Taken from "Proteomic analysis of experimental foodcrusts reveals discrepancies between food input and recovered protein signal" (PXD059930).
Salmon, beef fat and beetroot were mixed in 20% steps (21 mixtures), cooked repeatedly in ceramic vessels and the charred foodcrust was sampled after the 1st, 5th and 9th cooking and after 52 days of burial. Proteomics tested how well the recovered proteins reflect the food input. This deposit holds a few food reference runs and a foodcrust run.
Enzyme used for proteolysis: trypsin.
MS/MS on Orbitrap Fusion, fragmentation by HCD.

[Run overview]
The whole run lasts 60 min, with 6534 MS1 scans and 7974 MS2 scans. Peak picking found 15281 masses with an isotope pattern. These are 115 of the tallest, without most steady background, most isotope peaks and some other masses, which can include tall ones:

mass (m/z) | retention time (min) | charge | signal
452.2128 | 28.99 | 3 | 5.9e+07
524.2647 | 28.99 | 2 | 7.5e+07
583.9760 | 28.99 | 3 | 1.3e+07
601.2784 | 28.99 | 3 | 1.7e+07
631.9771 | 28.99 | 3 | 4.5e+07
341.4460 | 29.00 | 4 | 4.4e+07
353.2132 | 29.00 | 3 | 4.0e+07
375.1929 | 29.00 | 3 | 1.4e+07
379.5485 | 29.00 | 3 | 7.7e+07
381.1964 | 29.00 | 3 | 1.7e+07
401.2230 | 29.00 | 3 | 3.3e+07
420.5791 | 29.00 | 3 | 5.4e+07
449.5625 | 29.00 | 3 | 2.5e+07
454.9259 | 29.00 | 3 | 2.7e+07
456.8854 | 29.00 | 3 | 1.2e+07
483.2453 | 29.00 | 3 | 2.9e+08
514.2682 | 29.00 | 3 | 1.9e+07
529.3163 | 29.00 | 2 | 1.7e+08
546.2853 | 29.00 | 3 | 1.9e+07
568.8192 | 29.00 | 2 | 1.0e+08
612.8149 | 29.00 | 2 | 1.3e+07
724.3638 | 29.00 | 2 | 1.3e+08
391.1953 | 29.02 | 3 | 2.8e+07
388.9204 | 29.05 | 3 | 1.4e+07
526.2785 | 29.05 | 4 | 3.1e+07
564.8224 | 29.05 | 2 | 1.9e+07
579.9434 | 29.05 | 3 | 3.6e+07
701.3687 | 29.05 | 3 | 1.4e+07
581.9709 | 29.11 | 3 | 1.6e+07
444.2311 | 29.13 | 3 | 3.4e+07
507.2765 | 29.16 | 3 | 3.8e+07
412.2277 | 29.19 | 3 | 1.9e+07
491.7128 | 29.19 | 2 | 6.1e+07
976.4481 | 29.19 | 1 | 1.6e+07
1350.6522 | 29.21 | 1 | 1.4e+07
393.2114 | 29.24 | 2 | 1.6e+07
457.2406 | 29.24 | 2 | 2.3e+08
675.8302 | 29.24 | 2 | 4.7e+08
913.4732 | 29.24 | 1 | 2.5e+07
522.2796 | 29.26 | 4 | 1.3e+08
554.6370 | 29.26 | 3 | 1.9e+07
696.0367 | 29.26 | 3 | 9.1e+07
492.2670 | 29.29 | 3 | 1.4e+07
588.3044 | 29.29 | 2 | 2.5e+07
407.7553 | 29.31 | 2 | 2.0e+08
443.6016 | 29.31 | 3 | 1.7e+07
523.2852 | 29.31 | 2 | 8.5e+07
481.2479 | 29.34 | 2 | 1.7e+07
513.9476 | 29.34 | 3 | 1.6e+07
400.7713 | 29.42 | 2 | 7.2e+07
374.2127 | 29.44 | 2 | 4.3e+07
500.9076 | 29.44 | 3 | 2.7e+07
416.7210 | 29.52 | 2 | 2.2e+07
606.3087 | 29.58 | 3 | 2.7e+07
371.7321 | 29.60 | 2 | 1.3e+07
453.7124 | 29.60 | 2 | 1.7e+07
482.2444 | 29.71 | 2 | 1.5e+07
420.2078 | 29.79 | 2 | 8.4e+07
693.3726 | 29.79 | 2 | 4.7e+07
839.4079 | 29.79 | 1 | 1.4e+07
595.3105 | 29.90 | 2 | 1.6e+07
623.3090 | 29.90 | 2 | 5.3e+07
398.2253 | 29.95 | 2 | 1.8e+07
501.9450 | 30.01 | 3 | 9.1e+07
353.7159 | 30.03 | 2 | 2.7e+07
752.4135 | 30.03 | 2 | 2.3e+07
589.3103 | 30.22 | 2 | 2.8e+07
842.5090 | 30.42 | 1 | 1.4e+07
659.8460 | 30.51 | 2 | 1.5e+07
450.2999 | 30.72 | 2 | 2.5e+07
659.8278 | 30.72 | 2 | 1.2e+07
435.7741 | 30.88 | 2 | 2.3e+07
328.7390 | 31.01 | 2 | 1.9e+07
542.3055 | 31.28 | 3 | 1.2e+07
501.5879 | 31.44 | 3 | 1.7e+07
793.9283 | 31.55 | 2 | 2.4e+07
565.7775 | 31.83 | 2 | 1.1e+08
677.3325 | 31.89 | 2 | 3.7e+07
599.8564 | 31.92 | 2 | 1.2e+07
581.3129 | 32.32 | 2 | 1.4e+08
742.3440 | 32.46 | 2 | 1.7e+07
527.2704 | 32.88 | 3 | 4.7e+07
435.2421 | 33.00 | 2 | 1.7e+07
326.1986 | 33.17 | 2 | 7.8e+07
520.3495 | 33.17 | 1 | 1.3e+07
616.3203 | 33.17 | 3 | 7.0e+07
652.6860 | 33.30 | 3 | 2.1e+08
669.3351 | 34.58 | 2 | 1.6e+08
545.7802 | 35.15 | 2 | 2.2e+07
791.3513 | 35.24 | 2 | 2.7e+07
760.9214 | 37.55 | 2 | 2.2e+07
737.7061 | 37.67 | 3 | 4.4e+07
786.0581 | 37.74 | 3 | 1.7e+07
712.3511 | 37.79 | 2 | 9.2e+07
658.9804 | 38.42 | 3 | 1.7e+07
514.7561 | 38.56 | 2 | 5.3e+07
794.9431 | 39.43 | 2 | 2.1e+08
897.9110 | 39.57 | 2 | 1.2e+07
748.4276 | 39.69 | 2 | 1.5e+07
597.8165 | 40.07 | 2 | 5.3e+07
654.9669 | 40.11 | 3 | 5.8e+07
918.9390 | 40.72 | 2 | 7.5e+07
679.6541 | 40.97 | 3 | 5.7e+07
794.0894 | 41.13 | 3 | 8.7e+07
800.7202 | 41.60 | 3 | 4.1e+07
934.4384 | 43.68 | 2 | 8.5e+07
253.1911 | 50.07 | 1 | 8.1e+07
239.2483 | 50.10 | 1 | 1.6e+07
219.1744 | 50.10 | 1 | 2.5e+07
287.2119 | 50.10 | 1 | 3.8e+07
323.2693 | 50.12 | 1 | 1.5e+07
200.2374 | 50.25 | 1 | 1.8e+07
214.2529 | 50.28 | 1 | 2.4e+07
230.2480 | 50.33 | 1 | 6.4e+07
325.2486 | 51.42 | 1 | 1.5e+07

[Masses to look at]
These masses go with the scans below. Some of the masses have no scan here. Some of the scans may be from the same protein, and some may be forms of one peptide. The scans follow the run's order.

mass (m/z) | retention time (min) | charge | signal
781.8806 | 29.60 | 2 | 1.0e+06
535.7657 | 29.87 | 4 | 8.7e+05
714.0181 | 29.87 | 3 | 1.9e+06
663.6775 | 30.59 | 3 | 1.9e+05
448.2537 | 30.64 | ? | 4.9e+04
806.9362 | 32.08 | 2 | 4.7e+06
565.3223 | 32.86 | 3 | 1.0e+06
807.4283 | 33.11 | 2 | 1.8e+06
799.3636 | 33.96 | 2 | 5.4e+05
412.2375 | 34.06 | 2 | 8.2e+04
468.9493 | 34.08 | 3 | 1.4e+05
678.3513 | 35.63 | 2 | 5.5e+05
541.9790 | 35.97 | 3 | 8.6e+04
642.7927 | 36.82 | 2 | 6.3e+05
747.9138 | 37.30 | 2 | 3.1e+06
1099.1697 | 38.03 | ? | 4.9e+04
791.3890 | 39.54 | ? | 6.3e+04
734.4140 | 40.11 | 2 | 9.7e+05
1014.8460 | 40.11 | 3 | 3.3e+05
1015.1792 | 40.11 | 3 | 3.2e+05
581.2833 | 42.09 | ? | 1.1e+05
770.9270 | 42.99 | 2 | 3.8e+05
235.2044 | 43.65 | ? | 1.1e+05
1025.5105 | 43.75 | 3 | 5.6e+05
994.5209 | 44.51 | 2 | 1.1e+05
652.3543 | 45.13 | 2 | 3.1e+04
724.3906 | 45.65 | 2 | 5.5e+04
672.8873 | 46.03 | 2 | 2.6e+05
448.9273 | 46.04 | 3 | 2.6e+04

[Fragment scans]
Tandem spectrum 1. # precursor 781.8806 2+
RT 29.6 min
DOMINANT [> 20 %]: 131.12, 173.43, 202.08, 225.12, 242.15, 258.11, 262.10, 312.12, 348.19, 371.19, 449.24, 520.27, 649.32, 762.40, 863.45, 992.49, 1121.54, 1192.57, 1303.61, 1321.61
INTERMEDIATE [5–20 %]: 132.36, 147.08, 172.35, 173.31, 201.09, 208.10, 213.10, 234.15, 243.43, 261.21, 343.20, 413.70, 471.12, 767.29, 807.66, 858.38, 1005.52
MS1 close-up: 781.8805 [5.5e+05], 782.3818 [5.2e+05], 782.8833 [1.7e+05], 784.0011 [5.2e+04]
Labelled peaks:
- y2, 234.15
- y3, 348.19
- y4, 449.24
- y5, 520.27
- y6, 649.32
- y7, 762.40
- y8, 863.45
- y9, 992.49
- y10, 1121.54
- y11, 1192.57
- y12, 1321.61
- b2, 242.15
- b3, 371.19
- y12-H2O, 1303.61
- b2-NH3, 225.12
- a3, 343.20
- EA internal, 201.09
- QE internal, 258.11
Ranked matches:
1. LQEAEETIEATNSK, almost certain, 99%
From: a variant or close relative of Myosin heavy chain, fast skeletal muscle (LOC106591213, A0ABM3CJA1, Salmo salar)

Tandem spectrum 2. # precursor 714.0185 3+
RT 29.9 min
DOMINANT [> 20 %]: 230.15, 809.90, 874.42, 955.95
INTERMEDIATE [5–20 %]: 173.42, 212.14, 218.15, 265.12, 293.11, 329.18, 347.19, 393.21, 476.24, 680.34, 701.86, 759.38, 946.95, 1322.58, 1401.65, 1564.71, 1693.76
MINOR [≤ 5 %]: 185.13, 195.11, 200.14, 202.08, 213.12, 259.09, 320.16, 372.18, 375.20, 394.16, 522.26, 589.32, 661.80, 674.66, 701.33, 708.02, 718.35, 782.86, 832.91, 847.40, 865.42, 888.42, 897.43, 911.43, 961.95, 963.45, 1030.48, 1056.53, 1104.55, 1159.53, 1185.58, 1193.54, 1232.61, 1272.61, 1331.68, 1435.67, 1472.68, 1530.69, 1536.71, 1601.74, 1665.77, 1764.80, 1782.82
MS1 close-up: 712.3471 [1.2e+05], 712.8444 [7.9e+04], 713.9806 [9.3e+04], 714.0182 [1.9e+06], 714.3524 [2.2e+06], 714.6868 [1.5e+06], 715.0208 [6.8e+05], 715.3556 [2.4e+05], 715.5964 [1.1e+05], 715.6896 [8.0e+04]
Labelled peaks:
- y2, 218.15
- y3, 347.19
- y4, 476.24
- y5, 589.32
- y7, 847.40
- y9, 1104.55
- y10, 1232.61
- y11, 1331.68
- y12 2+, 701.86
- y13 2+, 759.38
- y14 2+, 809.90
- y15 2+, 874.42
- y16 2+, 955.95
- y17 3+, 680.34
- b2, 230.15
- b3, 393.21
- b4, 522.26
- b14 2+, 832.91
- b15 2+, 897.43
- b16 2+, 961.95
- y2-H2O, 200.14
- y3-H2O, 329.18
- y6-NH3, 701.33
- y15-H2O 2+, 865.42
- y16-H2O 2+, 946.95
- b2-H2O, 212.14
- b2-NH3, 213.12
- b3-H2O, 375.20
- b15-H2O 2+, 888.42
- parent-H2O 3+, 708.02
- EE internal, 259.09
- YE-CO internal, 265.12
- YE internal, 293.11
- EEL internal, 372.18
- YET internal, 394.16
Ranked matches:
1. TKYETDAVQRTEELEEAK, almost certain, 99%
From: a variant or close relative of Myosin heavy chain, fast skeletal muscle (LOC106591213, A0ABM3CJA1, Salmo salar)

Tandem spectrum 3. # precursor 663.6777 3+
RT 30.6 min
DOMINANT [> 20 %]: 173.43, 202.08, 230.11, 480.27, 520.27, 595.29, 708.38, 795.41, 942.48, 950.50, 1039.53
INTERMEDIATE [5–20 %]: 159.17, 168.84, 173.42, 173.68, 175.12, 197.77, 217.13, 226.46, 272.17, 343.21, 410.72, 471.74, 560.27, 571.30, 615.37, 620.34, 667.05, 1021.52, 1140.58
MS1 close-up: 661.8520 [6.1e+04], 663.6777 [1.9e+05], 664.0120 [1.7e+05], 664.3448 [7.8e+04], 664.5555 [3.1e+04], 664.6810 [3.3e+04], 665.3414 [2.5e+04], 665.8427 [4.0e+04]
Labelled peaks:
- y1, 175.12
- y2, 272.17
- y3, 343.21
- y4, 480.27
- y5, 595.29
- y6, 708.38
- y7, 795.41
- y8, 942.48
- y8 2+, 471.74
- y9, 1039.53
- y9 2+, 520.27
- y10, 1140.58
- b5, 620.34
- b8, 950.50
- y9-H2O, 1021.52
- QT internal, 230.11
- PFSLD internal, 560.27
Ranked matches:
1. KYQTVTQTPFSLDHAPR, almost certain, 99%
From: Titin isoform X1 (ttn.2, A0A1S3PNJ9, Salmo salar)

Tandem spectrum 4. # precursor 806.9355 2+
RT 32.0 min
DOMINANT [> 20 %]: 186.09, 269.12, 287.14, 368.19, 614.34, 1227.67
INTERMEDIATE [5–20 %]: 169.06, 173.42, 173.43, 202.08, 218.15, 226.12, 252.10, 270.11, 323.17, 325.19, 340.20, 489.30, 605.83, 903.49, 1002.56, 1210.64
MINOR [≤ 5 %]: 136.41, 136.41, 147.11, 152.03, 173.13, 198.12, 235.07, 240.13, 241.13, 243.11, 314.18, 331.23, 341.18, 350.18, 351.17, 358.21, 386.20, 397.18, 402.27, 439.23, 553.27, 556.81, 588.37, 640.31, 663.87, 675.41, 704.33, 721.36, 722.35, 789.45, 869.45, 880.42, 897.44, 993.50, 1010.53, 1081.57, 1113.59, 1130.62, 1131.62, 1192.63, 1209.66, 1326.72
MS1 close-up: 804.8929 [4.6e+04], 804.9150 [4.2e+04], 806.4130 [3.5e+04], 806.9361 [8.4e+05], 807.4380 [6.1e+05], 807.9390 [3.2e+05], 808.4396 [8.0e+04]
Labelled peaks:
- y1, 147.11
- y2, 218.15
- y3, 331.23
- y4, 402.27
- y5, 489.30
- y6, 588.37
- y7, 675.41
- y8, 789.45
- y9, 903.49
- y10, 1002.56
- y11, 1130.62
- y12, 1227.67
- y12 2+, 614.34
- y13 2+, 663.87
- b2, 186.09
- b3, 287.14
- b4, 386.20
- y11-NH3, 1113.59
- y11-H2O 2+, 556.81
- y12-H2O, 1209.66
- y12-NH3, 1210.64
- y12-NH3 2+, 605.83
- b2-NH3, 169.06
- b3-H2O, 269.12
- b3-NH3, 270.11
- b4-H2O, 368.19
- a4, 358.21
- PQ-CO internal, 198.12
- PQ internal, 226.12
- VPQ internal, 325.19
- PQVN internal, 439.23
- PQVNN internal, 553.27
- PQVNNS internal, 640.31
- y11 13C, 1131.62
Ranked matches:
1. GQTVPQVNNSVSALAK, almost certain, 99%
From: a variant or close relative of Myosin heavy chain, fast skeletal muscle (LOC106591213, A0ABM3CJA1, Salmo salar)

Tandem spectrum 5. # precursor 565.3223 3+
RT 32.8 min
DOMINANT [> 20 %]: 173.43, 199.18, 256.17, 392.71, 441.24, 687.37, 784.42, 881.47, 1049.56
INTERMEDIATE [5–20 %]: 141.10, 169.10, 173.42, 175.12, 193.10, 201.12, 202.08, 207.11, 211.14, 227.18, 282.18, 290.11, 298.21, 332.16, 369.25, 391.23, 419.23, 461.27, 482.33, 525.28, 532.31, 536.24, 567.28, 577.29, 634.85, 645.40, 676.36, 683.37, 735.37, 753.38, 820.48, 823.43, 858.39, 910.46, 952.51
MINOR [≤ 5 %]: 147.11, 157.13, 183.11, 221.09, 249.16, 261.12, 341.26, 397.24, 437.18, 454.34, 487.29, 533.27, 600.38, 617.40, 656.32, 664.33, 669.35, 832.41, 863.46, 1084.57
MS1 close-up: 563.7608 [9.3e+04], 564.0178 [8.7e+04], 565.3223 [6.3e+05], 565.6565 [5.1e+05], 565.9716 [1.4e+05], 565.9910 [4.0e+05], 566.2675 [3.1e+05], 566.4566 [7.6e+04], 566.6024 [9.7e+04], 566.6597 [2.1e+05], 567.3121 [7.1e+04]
Labelled peaks:
- y1, 147.11
- y4, 461.27
- y6, 687.37
- y7, 784.42
- y7 2+, 392.71
- y8, 881.47
- y8 2+, 441.24
- y9, 952.51
- y10, 1049.56
- y10 2+, 525.28
- b2, 227.18
- b3, 298.21
- b4, 369.25
- b5, 482.33
- b6, 645.40
- y2-NH3, 201.12
- y6-H2O, 669.35
- y8-H2O, 863.46
- a2, 199.18
- a4, 341.26
- a5, 454.34
- a6, 617.40
- PA-CO internal, 141.10
- PA internal, 169.10
- LAA internal, 256.17
- YP internal, 261.12
- YPA internal, 332.16
- AALY internal, 419.23
- PPPED internal, 536.24
- PPEDK internal, 567.28
- PPPEDK internal, 664.33
Ranked matches:
1. ILAALYPAPPPEDKAK, almost certain, 99%
From: a variant or close relative of Myosin heavy chain, fast skeletal muscle (LOC106591213, A0ABM3CJA1, Salmo salar)
Probably mixed in: GYSFVTTAER, charge 2, m/z 565.78; its peaks: y1 175.12, b2 221.09, y5 577.29, y6 676.36, y7 823.43, y8 910.46

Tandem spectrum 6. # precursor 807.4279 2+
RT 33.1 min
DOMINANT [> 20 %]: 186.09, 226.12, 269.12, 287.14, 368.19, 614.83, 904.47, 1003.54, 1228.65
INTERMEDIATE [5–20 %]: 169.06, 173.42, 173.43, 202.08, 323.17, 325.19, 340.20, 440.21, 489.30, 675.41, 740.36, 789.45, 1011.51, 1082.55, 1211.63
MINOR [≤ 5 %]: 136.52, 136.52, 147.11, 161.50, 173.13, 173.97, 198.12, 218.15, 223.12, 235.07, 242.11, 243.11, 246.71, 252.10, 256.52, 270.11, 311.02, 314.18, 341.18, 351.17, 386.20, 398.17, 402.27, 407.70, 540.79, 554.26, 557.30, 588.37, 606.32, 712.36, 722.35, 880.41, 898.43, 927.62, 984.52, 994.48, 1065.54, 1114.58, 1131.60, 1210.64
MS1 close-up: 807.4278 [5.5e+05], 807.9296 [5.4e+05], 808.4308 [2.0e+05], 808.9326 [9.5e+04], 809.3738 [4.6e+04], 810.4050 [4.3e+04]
Compared with scan 4, this peptide measures about 0.98 Da heavier. Recurring here: scan 4's b4, y1, y2, y4, y5, y6, y7 and y8. Moved by the same mass, divided by the ion's charge: scan 4's y9 to 904.47, y10 to 1003.54, y11 to 1131.60, y12 to 1228.65, y12 2+ to 614.83.
Labelled peaks:
- y1, 147.11
- y2, 218.15
- y4, 402.27
- y5, 489.30
- y6, 588.37
- y7, 675.41
- y8, 789.45
- y9, 904.47
- y10, 1003.54
- y11, 1131.60
- y12, 1228.65
- y12 2+, 614.83
- b2, 186.09
- b3, 287.14
- b4, 386.20
- y11-NH3, 1114.58
- y11-H2O 2+, 557.30
- y12-H2O, 1210.64
- y12-NH3, 1211.63
- y12-NH3 2+, 606.32
- b2-NH3, 169.06
- b3-H2O, 269.12
- b3-NH3, 270.11
- b4-H2O, 368.19
- PQ-CO internal, 198.12
- PQ internal, 226.12
- VPQ internal, 325.19
- PQVN[Deamidated] internal, 440.21
- PQVN[Deamidated]N internal, 554.26
Ranked matches:
1. GQTVPQVN[Deamidated]NSVSALAK, almost certain, 98%
From: a variant or close relative of Myosin heavy chain, fast skeletal muscle (LOC106591213, A0ABM3CJA1, Salmo salar)

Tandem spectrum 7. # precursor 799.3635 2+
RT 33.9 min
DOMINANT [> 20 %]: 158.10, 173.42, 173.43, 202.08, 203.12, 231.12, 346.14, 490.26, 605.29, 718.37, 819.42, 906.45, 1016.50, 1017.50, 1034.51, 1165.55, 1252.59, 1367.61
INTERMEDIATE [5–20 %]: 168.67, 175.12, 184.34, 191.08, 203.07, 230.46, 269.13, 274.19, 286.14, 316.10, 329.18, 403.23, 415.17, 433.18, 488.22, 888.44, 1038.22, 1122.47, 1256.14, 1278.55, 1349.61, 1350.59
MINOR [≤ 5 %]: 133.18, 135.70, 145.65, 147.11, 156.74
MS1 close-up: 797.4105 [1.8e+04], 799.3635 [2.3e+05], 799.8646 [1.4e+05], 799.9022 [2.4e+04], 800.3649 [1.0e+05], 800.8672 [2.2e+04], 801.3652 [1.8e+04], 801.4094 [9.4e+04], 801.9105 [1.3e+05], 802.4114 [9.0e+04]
Labelled peaks:
- y1, 175.12
- y2, 274.19
- y3, 403.23
- y4, 490.26
- y5, 605.29
- y6, 718.37
- y7, 819.42
- y8, 906.45
- y9, 1034.51
- y10, 1165.55
- y11, 1252.59
- y12, 1367.61
- b2, 231.12
- b3, 346.14
- b4, 433.18
- y8-H2O, 888.44
- y9-H2O, 1016.50
- y12-H2O, 1349.61
- y12-NH3, 1350.59
- b4-H2O, 415.17
- a2, 203.12
- DS internal, 203.07
Ranked matches:
1. MVDSMQSTLDSEVR, almost certain, 99%
From: a variant or close relative of Myosin heavy chain, fast skeletal muscle (LOC106591213, A0ABM3CJA1, Salmo salar)

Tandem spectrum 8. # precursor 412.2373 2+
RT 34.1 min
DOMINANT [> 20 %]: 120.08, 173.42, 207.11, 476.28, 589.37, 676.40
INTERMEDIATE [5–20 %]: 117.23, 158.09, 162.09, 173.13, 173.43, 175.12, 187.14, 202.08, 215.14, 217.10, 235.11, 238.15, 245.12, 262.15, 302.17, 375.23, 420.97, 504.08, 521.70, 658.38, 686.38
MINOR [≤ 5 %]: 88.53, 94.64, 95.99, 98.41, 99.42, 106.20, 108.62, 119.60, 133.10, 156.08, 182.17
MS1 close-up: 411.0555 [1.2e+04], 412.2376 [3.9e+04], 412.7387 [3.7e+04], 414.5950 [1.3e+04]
Labelled peaks:
- y1, 175.12
- y2, 262.15
- y3, 375.23
- y4, 476.28
- y5, 589.37
- y6, 676.40
- b2, 235.11
- y1-NH3, 158.09
- y2-NH3, 245.12
- y6-H2O, 658.38
- b2-H2O, 217.10
- a2, 207.11
- LT-CO internal, 187.14
- LT internal, 215.14
- SLT internal, 302.17
- imm(F), 120.08
Ranked matches:
1. FSLTISR, almost certain, 99%
From: Titin isoform X1 (ttn.2, A0A1S3PNJ9, Salmo salar)

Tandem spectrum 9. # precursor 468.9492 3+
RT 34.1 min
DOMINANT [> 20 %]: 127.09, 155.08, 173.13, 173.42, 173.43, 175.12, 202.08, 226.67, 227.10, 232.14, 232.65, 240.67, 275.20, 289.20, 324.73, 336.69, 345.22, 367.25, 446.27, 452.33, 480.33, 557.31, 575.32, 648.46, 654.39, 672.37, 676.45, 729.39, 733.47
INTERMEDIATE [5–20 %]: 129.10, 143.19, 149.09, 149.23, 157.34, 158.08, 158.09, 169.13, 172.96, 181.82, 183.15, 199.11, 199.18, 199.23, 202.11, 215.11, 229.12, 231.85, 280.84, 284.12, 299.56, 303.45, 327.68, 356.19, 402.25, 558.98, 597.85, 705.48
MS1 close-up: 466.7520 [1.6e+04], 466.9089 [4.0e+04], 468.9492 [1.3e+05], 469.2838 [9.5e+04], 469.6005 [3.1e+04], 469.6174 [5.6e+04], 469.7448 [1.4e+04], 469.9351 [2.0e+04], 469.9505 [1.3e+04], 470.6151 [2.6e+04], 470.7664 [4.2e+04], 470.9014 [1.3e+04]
Labelled peaks:
- y1, 175.12
- y2, 232.14
- y3, 345.22
- y4, 446.27
- y5, 575.32
- y6, 672.37
- y6 2+, 336.69
- y7, 729.39
- y11 2+, 597.85
- y12 2+, 654.39
- b3, 367.25
- b4, 480.33
- b4 2+, 240.67
- b5 2+, 289.20
- b6, 676.45
- b7, 733.47
- y1-NH3, 158.09
- y2-NH3, 215.11
- y5-H2O, 557.31
- y6-H2O 2+, 327.68
- y7-H2O 2+, 356.19
- a2, 183.15
- a4, 452.33
- a6, 648.46
- a7, 705.48
- GP-CO internal, 127.09
- GP internal, 155.08
- PE-CO internal, 199.11
- PE internal, 227.10
- GPE internal, 284.12
Ranked matches:
1. PIRIPVGPETLGR, almost certain, 99%
From: ATP synthase F(1) complex catalytic subunit beta, mitochondrial (ATP5F1B, P00829, Bos taurus)

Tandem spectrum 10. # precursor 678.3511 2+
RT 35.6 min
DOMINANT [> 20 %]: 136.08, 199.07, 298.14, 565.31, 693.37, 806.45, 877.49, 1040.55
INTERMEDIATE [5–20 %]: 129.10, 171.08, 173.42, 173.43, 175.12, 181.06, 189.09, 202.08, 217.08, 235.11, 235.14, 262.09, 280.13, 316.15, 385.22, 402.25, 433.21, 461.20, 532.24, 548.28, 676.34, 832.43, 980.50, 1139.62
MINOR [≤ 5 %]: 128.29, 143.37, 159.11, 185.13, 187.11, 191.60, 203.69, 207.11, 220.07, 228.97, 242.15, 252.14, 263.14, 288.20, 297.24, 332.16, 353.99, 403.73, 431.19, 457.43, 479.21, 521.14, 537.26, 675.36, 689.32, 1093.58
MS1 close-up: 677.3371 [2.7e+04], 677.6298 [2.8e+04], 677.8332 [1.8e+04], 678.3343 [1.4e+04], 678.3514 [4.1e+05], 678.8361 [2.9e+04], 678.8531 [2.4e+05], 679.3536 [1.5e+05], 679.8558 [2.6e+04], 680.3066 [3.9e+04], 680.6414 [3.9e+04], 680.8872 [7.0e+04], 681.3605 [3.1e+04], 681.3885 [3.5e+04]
Labelled peaks:
- y1, 175.12
- y2, 288.20
- y3, 402.25
- y4, 565.31
- y5, 693.37
- y6, 806.45
- y6 2+, 403.73
- y7, 877.49
- y8, 1040.55
- y9, 1139.62
- b2, 217.08
- b3, 316.15
- b4, 479.21
- y3-NH3, 385.22
- y4-NH3, 548.28
- y5-NH3, 676.34
- b2-H2O, 199.07
- b3-H2O, 298.14
- b4-H2O, 461.20
- b5-H2O, 532.24
- a2, 189.09
- SV-CO internal, 159.11
- AI internal, 185.13
- SV internal, 187.11
- YA-CO internal, 207.11
- YA internal, 235.11
- VY-CO internal, 235.14
- IQ internal, 242.15
- VY internal, 263.14
- imm(Y), 136.08
Ranked matches:
1. ESVYAIQYNIR, almost certain, 99%
From: a variant or close relative of Myosin heavy chain, fast skeletal muscle (LOC106591213, A0ABM3CJA1, Salmo salar)

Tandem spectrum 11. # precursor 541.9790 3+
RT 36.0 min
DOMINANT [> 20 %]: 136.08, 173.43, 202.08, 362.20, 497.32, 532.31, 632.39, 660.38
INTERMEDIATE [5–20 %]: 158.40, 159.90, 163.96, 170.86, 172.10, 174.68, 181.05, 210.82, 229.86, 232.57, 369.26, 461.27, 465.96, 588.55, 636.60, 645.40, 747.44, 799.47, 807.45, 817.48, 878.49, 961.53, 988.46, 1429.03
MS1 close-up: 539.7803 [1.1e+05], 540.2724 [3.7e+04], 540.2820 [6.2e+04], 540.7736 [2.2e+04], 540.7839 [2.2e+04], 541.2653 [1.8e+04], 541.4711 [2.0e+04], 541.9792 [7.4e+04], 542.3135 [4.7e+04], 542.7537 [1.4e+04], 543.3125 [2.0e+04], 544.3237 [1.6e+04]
Labelled peaks:
- y4, 362.20
- y5, 461.27
- y6, 532.31
- y7, 645.40
- y9, 817.48
- b3, 369.26
- b4, 497.32
- b5, 660.38
- b6, 807.45
- b7, 878.49
- y9-H2O, 799.47
- b8-H2O, 961.53
- a5, 632.39
- imm(Y), 136.08
Ranked matches:
1. RVIQYFATIAVSGAK, almost certain, 99%
From: a variant or close relative of Myosin heavy chain, fast skeletal muscle (LOC106591213, A0ABM3CJA1, Salmo salar)

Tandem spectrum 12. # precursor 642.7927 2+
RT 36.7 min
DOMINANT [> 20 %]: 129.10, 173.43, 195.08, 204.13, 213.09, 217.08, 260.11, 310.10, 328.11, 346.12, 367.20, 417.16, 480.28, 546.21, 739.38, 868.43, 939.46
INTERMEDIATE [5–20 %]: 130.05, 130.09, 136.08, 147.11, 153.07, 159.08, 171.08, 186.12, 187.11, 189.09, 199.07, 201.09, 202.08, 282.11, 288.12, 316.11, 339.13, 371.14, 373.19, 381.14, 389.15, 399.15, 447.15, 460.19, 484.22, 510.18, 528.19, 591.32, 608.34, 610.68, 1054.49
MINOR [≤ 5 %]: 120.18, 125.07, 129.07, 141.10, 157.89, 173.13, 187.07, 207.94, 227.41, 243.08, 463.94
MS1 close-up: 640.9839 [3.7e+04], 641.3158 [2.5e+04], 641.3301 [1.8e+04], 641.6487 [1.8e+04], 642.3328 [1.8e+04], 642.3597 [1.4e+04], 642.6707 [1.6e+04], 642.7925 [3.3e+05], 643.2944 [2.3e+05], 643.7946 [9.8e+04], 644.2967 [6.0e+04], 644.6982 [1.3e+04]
Labelled peaks:
- y1, 147.11
- y2, 204.13
- y3, 367.20
- y4, 480.28
- y5, 608.34
- y6, 739.38
- y7, 868.43
- y8, 939.46
- y9, 1054.49
- b1, 130.05
- b3, 346.12
- b4, 417.16
- b5, 546.21
- y1-H2O, 129.10
- y1-NH3, 130.09
- y2-H2O, 186.12
- y2-NH3, 187.11
- y5-NH3, 591.32
- b2-H2O, 213.09
- b3-H2O, 328.11
- b4-H2O, 399.15
- b5-H2O, 528.19
- DA-CO internal, 159.08
- DA internal, 187.07
- TD-CO internal, 189.09
- TD-H2O internal, 199.07
- AE internal, 201.09
- TD internal, 217.08
- MQ internal, 260.11
- TDA internal, 288.12
- DAE internal, 316.11
- EMQ-H2O internal, 371.14
- MQI internal, 373.19
- EMQ internal, 389.15
- DAEM internal, 447.15
- AEMQ internal, 460.19
- imm(Y), 136.08
Ranked matches:
1. [Acetyl]-STDAEMQIYGK, almost certain, 99%
From: a variant or close relative of Myosin heavy chain, fast skeletal muscle (LOC106591213, A0ABM3CJA1, Salmo salar)

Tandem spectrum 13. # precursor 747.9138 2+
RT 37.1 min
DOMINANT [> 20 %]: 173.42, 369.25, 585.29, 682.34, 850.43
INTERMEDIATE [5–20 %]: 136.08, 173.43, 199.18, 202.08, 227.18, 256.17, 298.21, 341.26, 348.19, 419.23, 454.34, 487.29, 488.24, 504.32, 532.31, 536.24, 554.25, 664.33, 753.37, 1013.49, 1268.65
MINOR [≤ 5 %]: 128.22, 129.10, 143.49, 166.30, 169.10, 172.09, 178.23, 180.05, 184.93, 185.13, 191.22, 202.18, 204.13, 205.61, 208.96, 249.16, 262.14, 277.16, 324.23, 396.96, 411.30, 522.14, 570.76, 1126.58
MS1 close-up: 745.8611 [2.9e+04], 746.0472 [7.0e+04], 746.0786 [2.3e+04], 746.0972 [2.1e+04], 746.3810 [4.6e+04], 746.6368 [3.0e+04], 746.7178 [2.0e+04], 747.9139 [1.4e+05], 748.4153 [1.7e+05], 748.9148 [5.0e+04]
Relative to scan 5, this peptide measures about 199.13 Da lighter. Shared peaks include scan 5's b2, b3 and b4. Shifted by that mass: that scan's y4 to 262.14 (y2 here), y6 to 488.24 (y4 here), y7 to 585.29 (y5 here), y8 to 682.34 (y6 here), y9 to 753.37 (y7 here).
Labelled peaks:
- y2, 262.14
- y4, 488.24
- y5, 585.29
- y6, 682.34
- y7, 753.37
- y8, 850.43
- y9, 1013.49
- y10, 1126.58
- y12, 1268.65
- b2, 227.18
- b3, 298.21
- b4, 369.25
- y1-H2O, 129.10
- y6-H2O, 664.33
- a2, 199.18
- a4, 341.26
- PA internal, 169.10
- LA internal, 185.13
- LY-CO internal, 249.16
- LAA internal, 256.17
- LY internal, 277.16
- ALY internal, 348.19
- AALY internal, 419.23
- PPPED internal, 536.24
- imm(Y), 136.08
Ranked matches:
1. ILAALYPAPPPEDK, almost certain, 99%
From: a variant or close relative of Myosin heavy chain, fast skeletal muscle (LOC106591213, A0ABM3CJA1, Salmo salar)

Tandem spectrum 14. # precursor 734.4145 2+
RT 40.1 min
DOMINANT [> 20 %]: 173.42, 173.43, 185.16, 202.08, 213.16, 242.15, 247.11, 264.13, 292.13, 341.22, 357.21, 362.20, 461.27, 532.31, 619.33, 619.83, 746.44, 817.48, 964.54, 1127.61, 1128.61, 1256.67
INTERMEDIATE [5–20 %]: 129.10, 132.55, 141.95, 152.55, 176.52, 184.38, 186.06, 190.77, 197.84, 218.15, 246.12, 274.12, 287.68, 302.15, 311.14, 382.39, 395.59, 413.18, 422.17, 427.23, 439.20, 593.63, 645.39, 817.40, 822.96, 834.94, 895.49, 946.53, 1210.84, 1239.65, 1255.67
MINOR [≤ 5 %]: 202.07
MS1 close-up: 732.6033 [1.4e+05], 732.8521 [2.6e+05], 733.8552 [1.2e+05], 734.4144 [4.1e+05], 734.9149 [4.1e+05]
Against scan 11, the neutral mass is about 156.10 Da lighter. Recurring here: scan 11's y4, y5, y6, y7 and y9. Shifted by that mass: that scan's b3 to 213.16 (b2 here), b4 to 341.22 (b3 here).
Labelled peaks:
- y2, 218.15
- y4, 362.20
- y5, 461.27
- y6, 532.31
- y7, 645.39
- y8, 746.44
- y9, 817.48
- y10, 964.54
- y11, 1127.61
- y12, 1255.67
- b2, 213.16
- b3, 341.22
- y1-H2O, 129.10
- y10-H2O, 946.53
- y12-H2O 2+, 619.33
- a2, 185.16
- IQ internal, 242.15
- QY-CO internal, 264.13
- QY internal, 292.13
- YF internal, 311.14
- ATIA internal, 357.21
- QYF internal, 439.20
- y11 13C, 1128.61
- y12 13C, 1256.67
Ranked matches:
1. VIQYFATIAVSGAK, almost certain, 99%
From: a variant or close relative of Myosin heavy chain, fast skeletal muscle (LOC106591213, A0ABM3CJA1, Salmo salar)

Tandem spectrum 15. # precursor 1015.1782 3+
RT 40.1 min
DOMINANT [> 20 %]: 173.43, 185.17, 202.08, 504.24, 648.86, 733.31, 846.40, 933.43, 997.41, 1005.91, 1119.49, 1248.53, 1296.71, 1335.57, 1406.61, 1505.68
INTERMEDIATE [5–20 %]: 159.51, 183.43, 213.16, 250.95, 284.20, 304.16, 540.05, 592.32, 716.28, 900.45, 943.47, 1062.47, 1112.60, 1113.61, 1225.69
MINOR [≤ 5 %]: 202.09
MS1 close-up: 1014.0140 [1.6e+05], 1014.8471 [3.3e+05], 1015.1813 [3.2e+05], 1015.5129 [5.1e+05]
Labelled peaks:
- y2, 304.16
- y4, 504.24
- y6, 733.31
- y7, 846.40
- y8, 933.43
- y9, 1062.47
- y10, 1119.49
- y11, 1248.53
- y12, 1335.57
- y13, 1406.61
- y14, 1505.68
- b2, 213.16
- b3, 284.20
- b10, 1112.60
- b12, 1296.71
- b12 2+, 648.86
- y6-NH3, 716.28
- a2, 185.17
- b10 13C, 1113.61
Ranked matches:
1. LVALTQEKNDLALQVASEGESLNDAEER via the M+1 peak, almost certain, 98%
From: a variant or close relative of Myosin heavy chain, fast skeletal muscle (LOC106591213, A0ABM3CJA1, Salmo salar)

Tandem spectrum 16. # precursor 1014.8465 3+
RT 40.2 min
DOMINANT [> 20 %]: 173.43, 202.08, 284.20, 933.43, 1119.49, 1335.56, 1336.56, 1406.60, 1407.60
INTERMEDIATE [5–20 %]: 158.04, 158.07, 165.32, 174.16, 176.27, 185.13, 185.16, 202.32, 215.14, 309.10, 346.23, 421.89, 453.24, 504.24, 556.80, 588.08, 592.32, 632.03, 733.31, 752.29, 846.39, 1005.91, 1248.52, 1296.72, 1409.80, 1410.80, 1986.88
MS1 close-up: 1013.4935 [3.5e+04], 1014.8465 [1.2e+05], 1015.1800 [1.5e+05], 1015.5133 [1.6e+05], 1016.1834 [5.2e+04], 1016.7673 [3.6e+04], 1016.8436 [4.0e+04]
Labelled peaks:
- y4, 504.24
- y6, 733.31
- y7, 846.39
- y8, 933.43
- y10, 1119.49
- y12, 1335.56
- y13, 1406.60
- b3, 284.20
- b10 2+, 556.80
- b12, 1296.72
- b13, 1409.80
- a2, 185.16
- AL internal, 185.13
- LT internal, 215.14
- y12 13C, 1336.56
- y13 13C, 1407.60
- b13 13C, 1410.80
Ranked matches:
1. LVALTQEKNDLALQVASEGESLNDAEER, highly likely, 90%
From: a variant or close relative of Myosin heavy chain, fast skeletal muscle (LOC106591213, A0ABM3CJA1, Salmo salar)

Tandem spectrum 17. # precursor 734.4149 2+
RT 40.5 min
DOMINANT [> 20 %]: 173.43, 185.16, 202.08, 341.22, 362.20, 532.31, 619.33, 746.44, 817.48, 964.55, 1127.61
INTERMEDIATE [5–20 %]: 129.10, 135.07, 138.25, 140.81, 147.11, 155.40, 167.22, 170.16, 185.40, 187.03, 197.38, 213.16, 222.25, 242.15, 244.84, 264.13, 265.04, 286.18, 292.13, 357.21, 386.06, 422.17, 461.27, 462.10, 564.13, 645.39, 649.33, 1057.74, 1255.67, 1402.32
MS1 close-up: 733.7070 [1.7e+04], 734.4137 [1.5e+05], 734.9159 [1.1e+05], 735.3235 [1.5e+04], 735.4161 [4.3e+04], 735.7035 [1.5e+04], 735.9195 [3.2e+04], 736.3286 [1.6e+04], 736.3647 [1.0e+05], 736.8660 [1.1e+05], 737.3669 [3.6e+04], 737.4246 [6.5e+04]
Same precursor as scan 14 and at about the same time. The peaks in common include that scan's y5, y6, y7, y8, y9, y10, y11 and y12.
Labelled peaks:
- y1, 147.11
- y4, 362.20
- y5, 461.27
- y6, 532.31
- y7, 645.39
- y8, 746.44
- y9, 817.48
- y10, 964.55
- y11, 1127.61
- y12, 1255.67
- b2, 213.16
- b3, 341.22
- y1-H2O, 129.10
- y12-H2O 2+, 619.33
- a2, 185.16
- IQ internal, 242.15
- QY-CO internal, 264.13
- ATI internal, 286.18
- QY internal, 292.13
- ATIA internal, 357.21
Ranked matches:
1. VIQYFATIAVSGAK, almost certain, 99%
From: a variant or close relative of Myosin heavy chain, fast skeletal muscle (LOC106591213, A0ABM3CJA1, Salmo salar)

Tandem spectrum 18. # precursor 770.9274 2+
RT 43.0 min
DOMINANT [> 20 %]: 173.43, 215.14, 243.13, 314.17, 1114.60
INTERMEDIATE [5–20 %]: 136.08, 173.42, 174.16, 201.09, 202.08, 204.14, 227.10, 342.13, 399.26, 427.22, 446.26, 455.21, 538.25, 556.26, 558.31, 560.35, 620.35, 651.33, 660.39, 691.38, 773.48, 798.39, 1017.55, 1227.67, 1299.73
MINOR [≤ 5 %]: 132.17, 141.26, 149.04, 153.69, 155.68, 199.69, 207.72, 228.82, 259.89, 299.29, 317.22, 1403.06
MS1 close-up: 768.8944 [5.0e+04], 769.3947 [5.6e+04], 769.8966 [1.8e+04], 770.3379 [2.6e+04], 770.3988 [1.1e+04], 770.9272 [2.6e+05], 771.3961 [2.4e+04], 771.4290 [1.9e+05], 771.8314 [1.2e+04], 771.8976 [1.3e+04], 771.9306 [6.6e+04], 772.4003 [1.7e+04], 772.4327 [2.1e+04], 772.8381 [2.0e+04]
Labelled peaks:
- y2, 204.14
- y3, 317.22
- y4, 446.26
- y6, 660.39
- y7, 773.48
- y9, 1017.55
- y10, 1114.60
- b2, 243.13
- b3, 314.17
- a2, 215.14
- EA internal, 201.09
- PE internal, 227.10
- PED internal, 342.13
- LPED internal, 455.21
- PEDIT internal, 556.26
Ranked matches:
1. IEALPEDITIELGK, almost certain, 99%
From: Titin isoform X1 (ttn.2, A0A1S3PNJ9, Salmo salar)

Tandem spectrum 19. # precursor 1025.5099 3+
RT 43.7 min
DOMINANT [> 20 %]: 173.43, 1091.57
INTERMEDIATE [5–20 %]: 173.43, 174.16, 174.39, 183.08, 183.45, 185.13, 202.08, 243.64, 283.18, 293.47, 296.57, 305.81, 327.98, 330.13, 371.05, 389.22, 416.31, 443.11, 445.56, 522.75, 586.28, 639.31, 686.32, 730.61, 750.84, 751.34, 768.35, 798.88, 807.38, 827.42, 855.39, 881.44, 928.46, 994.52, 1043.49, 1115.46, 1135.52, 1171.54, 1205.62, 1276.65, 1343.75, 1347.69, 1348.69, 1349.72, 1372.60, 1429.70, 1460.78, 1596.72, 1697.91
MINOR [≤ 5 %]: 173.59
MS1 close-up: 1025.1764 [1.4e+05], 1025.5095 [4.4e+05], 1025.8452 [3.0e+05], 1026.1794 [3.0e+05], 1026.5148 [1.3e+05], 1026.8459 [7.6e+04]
Labelled peaks:
- y4, 389.22
- y6, 639.31
- y7, 768.35
- y8, 881.44
- y9, 994.52
- y10, 1091.57
- y11, 1205.62
- y12, 1276.65
- y13, 1347.69
- y14, 1460.78
- b3, 330.13
- b13, 1372.60
- b14 2+, 750.84
- b15 2+, 807.38
- b2-H2O, 183.08
- b15-NH3, 1596.72
- IA internal, 185.13
- PGK internal, 283.18
- b14 2+ 13C, 751.34
- y13 13C, 1348.69
Ranked matches:
1. EAEPGKMQGSLEDQIIAANPLLESYGNAK via the M+1 peak, highly likely, 90%
From: a variant or close relative of Myosin heavy chain, fast skeletal muscle (LOC106591213, A0ABM3CJA1, Salmo salar)

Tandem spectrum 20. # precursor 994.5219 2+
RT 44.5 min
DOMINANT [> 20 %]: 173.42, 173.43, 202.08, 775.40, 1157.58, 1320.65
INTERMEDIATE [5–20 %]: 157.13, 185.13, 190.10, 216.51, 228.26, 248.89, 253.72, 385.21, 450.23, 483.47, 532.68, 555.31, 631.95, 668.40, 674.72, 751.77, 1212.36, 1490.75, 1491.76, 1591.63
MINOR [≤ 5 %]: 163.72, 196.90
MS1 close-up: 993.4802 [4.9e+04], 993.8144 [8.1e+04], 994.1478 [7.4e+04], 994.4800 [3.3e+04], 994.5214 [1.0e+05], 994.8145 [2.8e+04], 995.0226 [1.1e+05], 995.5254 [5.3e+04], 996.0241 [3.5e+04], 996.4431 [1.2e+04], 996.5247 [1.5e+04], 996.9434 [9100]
Labelled peaks:
- y4, 450.23
- y7, 775.40
- y11, 1157.58
- y12, 1320.65
- y14, 1490.75
- b2, 185.13
- b4, 385.21
- b6, 555.31
- b7, 668.40
- a2, 157.13
- y14 13C, 1491.76
Ranked matches:
1. AIAELGIYPAVDPLDSTSR, highly likely, 90%
From: ATP synthase F(1) complex catalytic subunit beta, mitochondrial (ATP5F1B, P00829, Bos taurus)

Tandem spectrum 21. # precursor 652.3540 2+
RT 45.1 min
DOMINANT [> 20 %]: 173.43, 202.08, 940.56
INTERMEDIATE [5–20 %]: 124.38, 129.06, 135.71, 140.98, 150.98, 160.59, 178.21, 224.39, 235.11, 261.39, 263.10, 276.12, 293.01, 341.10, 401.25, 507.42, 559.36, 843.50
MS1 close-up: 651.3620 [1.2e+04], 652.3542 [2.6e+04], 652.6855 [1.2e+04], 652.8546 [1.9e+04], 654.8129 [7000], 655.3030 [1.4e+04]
Labelled peaks:
- y5, 559.36
- y8, 843.50
- y9, 940.56
- b2, 263.10
- a2, 235.11
Ranked matches:
1. DFTPNGLLASIR, highly likely, 90%
From: ATP synthase subunit f, mitochondrial (ATPK, C0H7D0, Salmo salar)

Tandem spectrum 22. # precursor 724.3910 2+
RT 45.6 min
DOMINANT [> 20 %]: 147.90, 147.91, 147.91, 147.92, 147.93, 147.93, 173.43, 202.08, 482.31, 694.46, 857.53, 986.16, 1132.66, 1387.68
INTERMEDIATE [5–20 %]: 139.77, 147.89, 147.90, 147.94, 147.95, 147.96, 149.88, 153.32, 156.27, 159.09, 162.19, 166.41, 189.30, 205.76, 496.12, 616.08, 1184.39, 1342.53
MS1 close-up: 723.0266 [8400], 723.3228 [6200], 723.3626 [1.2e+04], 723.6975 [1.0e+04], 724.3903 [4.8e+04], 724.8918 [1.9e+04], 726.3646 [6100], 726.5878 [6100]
Labelled peaks:
- y4, 482.31
- y6, 694.46
- y7, 857.53
- y9, 1132.66
- imm(W), 159.09
Ranked matches:
1. WEQFYVIPLPR, highly likely, 90%
From: Titin isoform X1 (ttn.2, A0A1S3PNJ9, Salmo salar)

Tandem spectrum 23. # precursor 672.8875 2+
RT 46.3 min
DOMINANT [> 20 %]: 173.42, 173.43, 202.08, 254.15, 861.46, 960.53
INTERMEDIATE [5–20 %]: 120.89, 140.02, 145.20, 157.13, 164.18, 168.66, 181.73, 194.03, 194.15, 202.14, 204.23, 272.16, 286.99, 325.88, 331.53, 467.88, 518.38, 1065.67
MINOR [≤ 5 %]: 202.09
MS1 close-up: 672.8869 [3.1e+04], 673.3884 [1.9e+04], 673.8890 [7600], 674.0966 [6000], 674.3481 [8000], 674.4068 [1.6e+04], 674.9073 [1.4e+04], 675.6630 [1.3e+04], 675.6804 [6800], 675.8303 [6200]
Labelled peaks:
- y8, 861.46
- y9, 960.53
- b3, 272.16
- b3-H2O, 254.15
- a2, 157.13
Ranked matches:
1. LASLVGMVQALSR, highly likely, 90%
From: a variant or close relative of Myosin heavy chain, fast skeletal muscle (LOC106591213, A0ABM3CJA1, Salmo salar)

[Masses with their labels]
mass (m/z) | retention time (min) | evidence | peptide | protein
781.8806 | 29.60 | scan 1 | LQEAEETIEATNSK | a variant or close relative of Myosin heavy chain, fast skeletal muscle (A0ABM3CJA1)
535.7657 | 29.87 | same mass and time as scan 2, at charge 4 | TKYETDAVQRTEELEEAK | a variant or close relative of Myosin heavy chain, fast skeletal muscle (A0ABM3CJA1)
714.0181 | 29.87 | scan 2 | TKYETDAVQRTEELEEAK | a variant or close relative of Myosin heavy chain, fast skeletal muscle (A0ABM3CJA1)
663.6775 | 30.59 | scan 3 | KYQTVTQTPFSLDHAPR | ttn.2
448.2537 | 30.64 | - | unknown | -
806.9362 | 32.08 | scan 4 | GQTVPQVNNSVSALAK | a variant or close relative of Myosin heavy chain, fast skeletal muscle (A0ABM3CJA1)
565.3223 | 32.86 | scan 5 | ILAALYPAPPPEDKAK | a variant or close relative of Myosin heavy chain, fast skeletal muscle (A0ABM3CJA1)
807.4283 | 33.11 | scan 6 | GQTVPQVN[Deamidated]NSVSALAK | a variant or close relative of Myosin heavy chain, fast skeletal muscle (A0ABM3CJA1)
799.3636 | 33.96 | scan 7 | MVDSMQSTLDSEVR | a variant or close relative of Myosin heavy chain, fast skeletal muscle (A0ABM3CJA1)
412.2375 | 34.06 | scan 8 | FSLTISR | ttn.2
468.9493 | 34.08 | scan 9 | PIRIPVGPETLGR | ATP5F1B
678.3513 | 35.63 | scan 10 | ESVYAIQYNIR | a variant or close relative of Myosin heavy chain, fast skeletal muscle (A0ABM3CJA1)
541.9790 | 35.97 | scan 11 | RVIQYFATIAVSGAK | a variant or close relative of Myosin heavy chain, fast skeletal muscle (A0ABM3CJA1)
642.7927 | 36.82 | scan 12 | [Acetyl]-STDAEMQIYGK | a variant or close relative of Myosin heavy chain, fast skeletal muscle (A0ABM3CJA1)
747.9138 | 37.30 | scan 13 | ILAALYPAPPPEDK | a variant or close relative of Myosin heavy chain, fast skeletal muscle (A0ABM3CJA1)
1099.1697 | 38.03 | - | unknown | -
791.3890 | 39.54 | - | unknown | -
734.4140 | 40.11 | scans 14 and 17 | VIQYFATIAVSGAK | a variant or close relative of Myosin heavy chain, fast skeletal muscle (A0ABM3CJA1)
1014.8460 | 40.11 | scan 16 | LVALTQEKNDLALQVASEGESLNDAEER | a variant or close relative of Myosin heavy chain, fast skeletal muscle (A0ABM3CJA1)
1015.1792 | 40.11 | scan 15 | LVALTQEKNDLALQVASEGESLNDAEER via the M+1 peak | a variant or close relative of Myosin heavy chain, fast skeletal muscle (A0ABM3CJA1)
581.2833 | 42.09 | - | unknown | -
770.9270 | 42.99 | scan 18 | IEALPEDITIELGK | ttn.2
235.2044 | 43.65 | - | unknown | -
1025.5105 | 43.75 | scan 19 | EAEPGKMQGSLEDQIIAANPLLESYGNAK via the M+1 peak | a variant or close relative of Myosin heavy chain, fast skeletal muscle (A0ABM3CJA1)
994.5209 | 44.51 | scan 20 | AIAELGIYPAVDPLDSTSR | ATP5F1B
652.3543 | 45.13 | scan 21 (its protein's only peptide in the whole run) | DFTPNGLLASIR | ATPK (rests on one peptide)
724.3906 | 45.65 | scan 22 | WEQFYVIPLPR | ttn.2
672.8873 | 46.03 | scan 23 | LASLVGMVQALSR | a variant or close relative of Myosin heavy chain, fast skeletal muscle (A0ABM3CJA1)
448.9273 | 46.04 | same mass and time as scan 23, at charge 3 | LASLVGMVQALSR | a variant or close relative of Myosin heavy chain, fast skeletal muscle (A0ABM3CJA1)

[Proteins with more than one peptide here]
- Scans 1, 2, 4, 5, 6, 7, 10, 11, 12, 13, 14, 15, 16, 17, 19 and 23: 13 peptides of Myosin heavy chain, fast skeletal muscle (LOC106591213, A0ABM3CJA1, Salmo salar) or of its close relatives.
- Scans 3, 8, 18 and 22: 4 peptides of Titin isoform X1 (ttn.2, A0A1S3PNJ9, Salmo salar). These scans cover residues 30484-30494, 30710-30726, 31053-31059 and 31584-31597 of its 31676 residues.
- Scans 9 and 20: 2 peptides of ATP synthase F(1) complex catalytic subunit beta, mitochondrial (ATP5F1B, P00829, Bos taurus). These scans cover residues 131-143 and 388-406 of its 528 residues.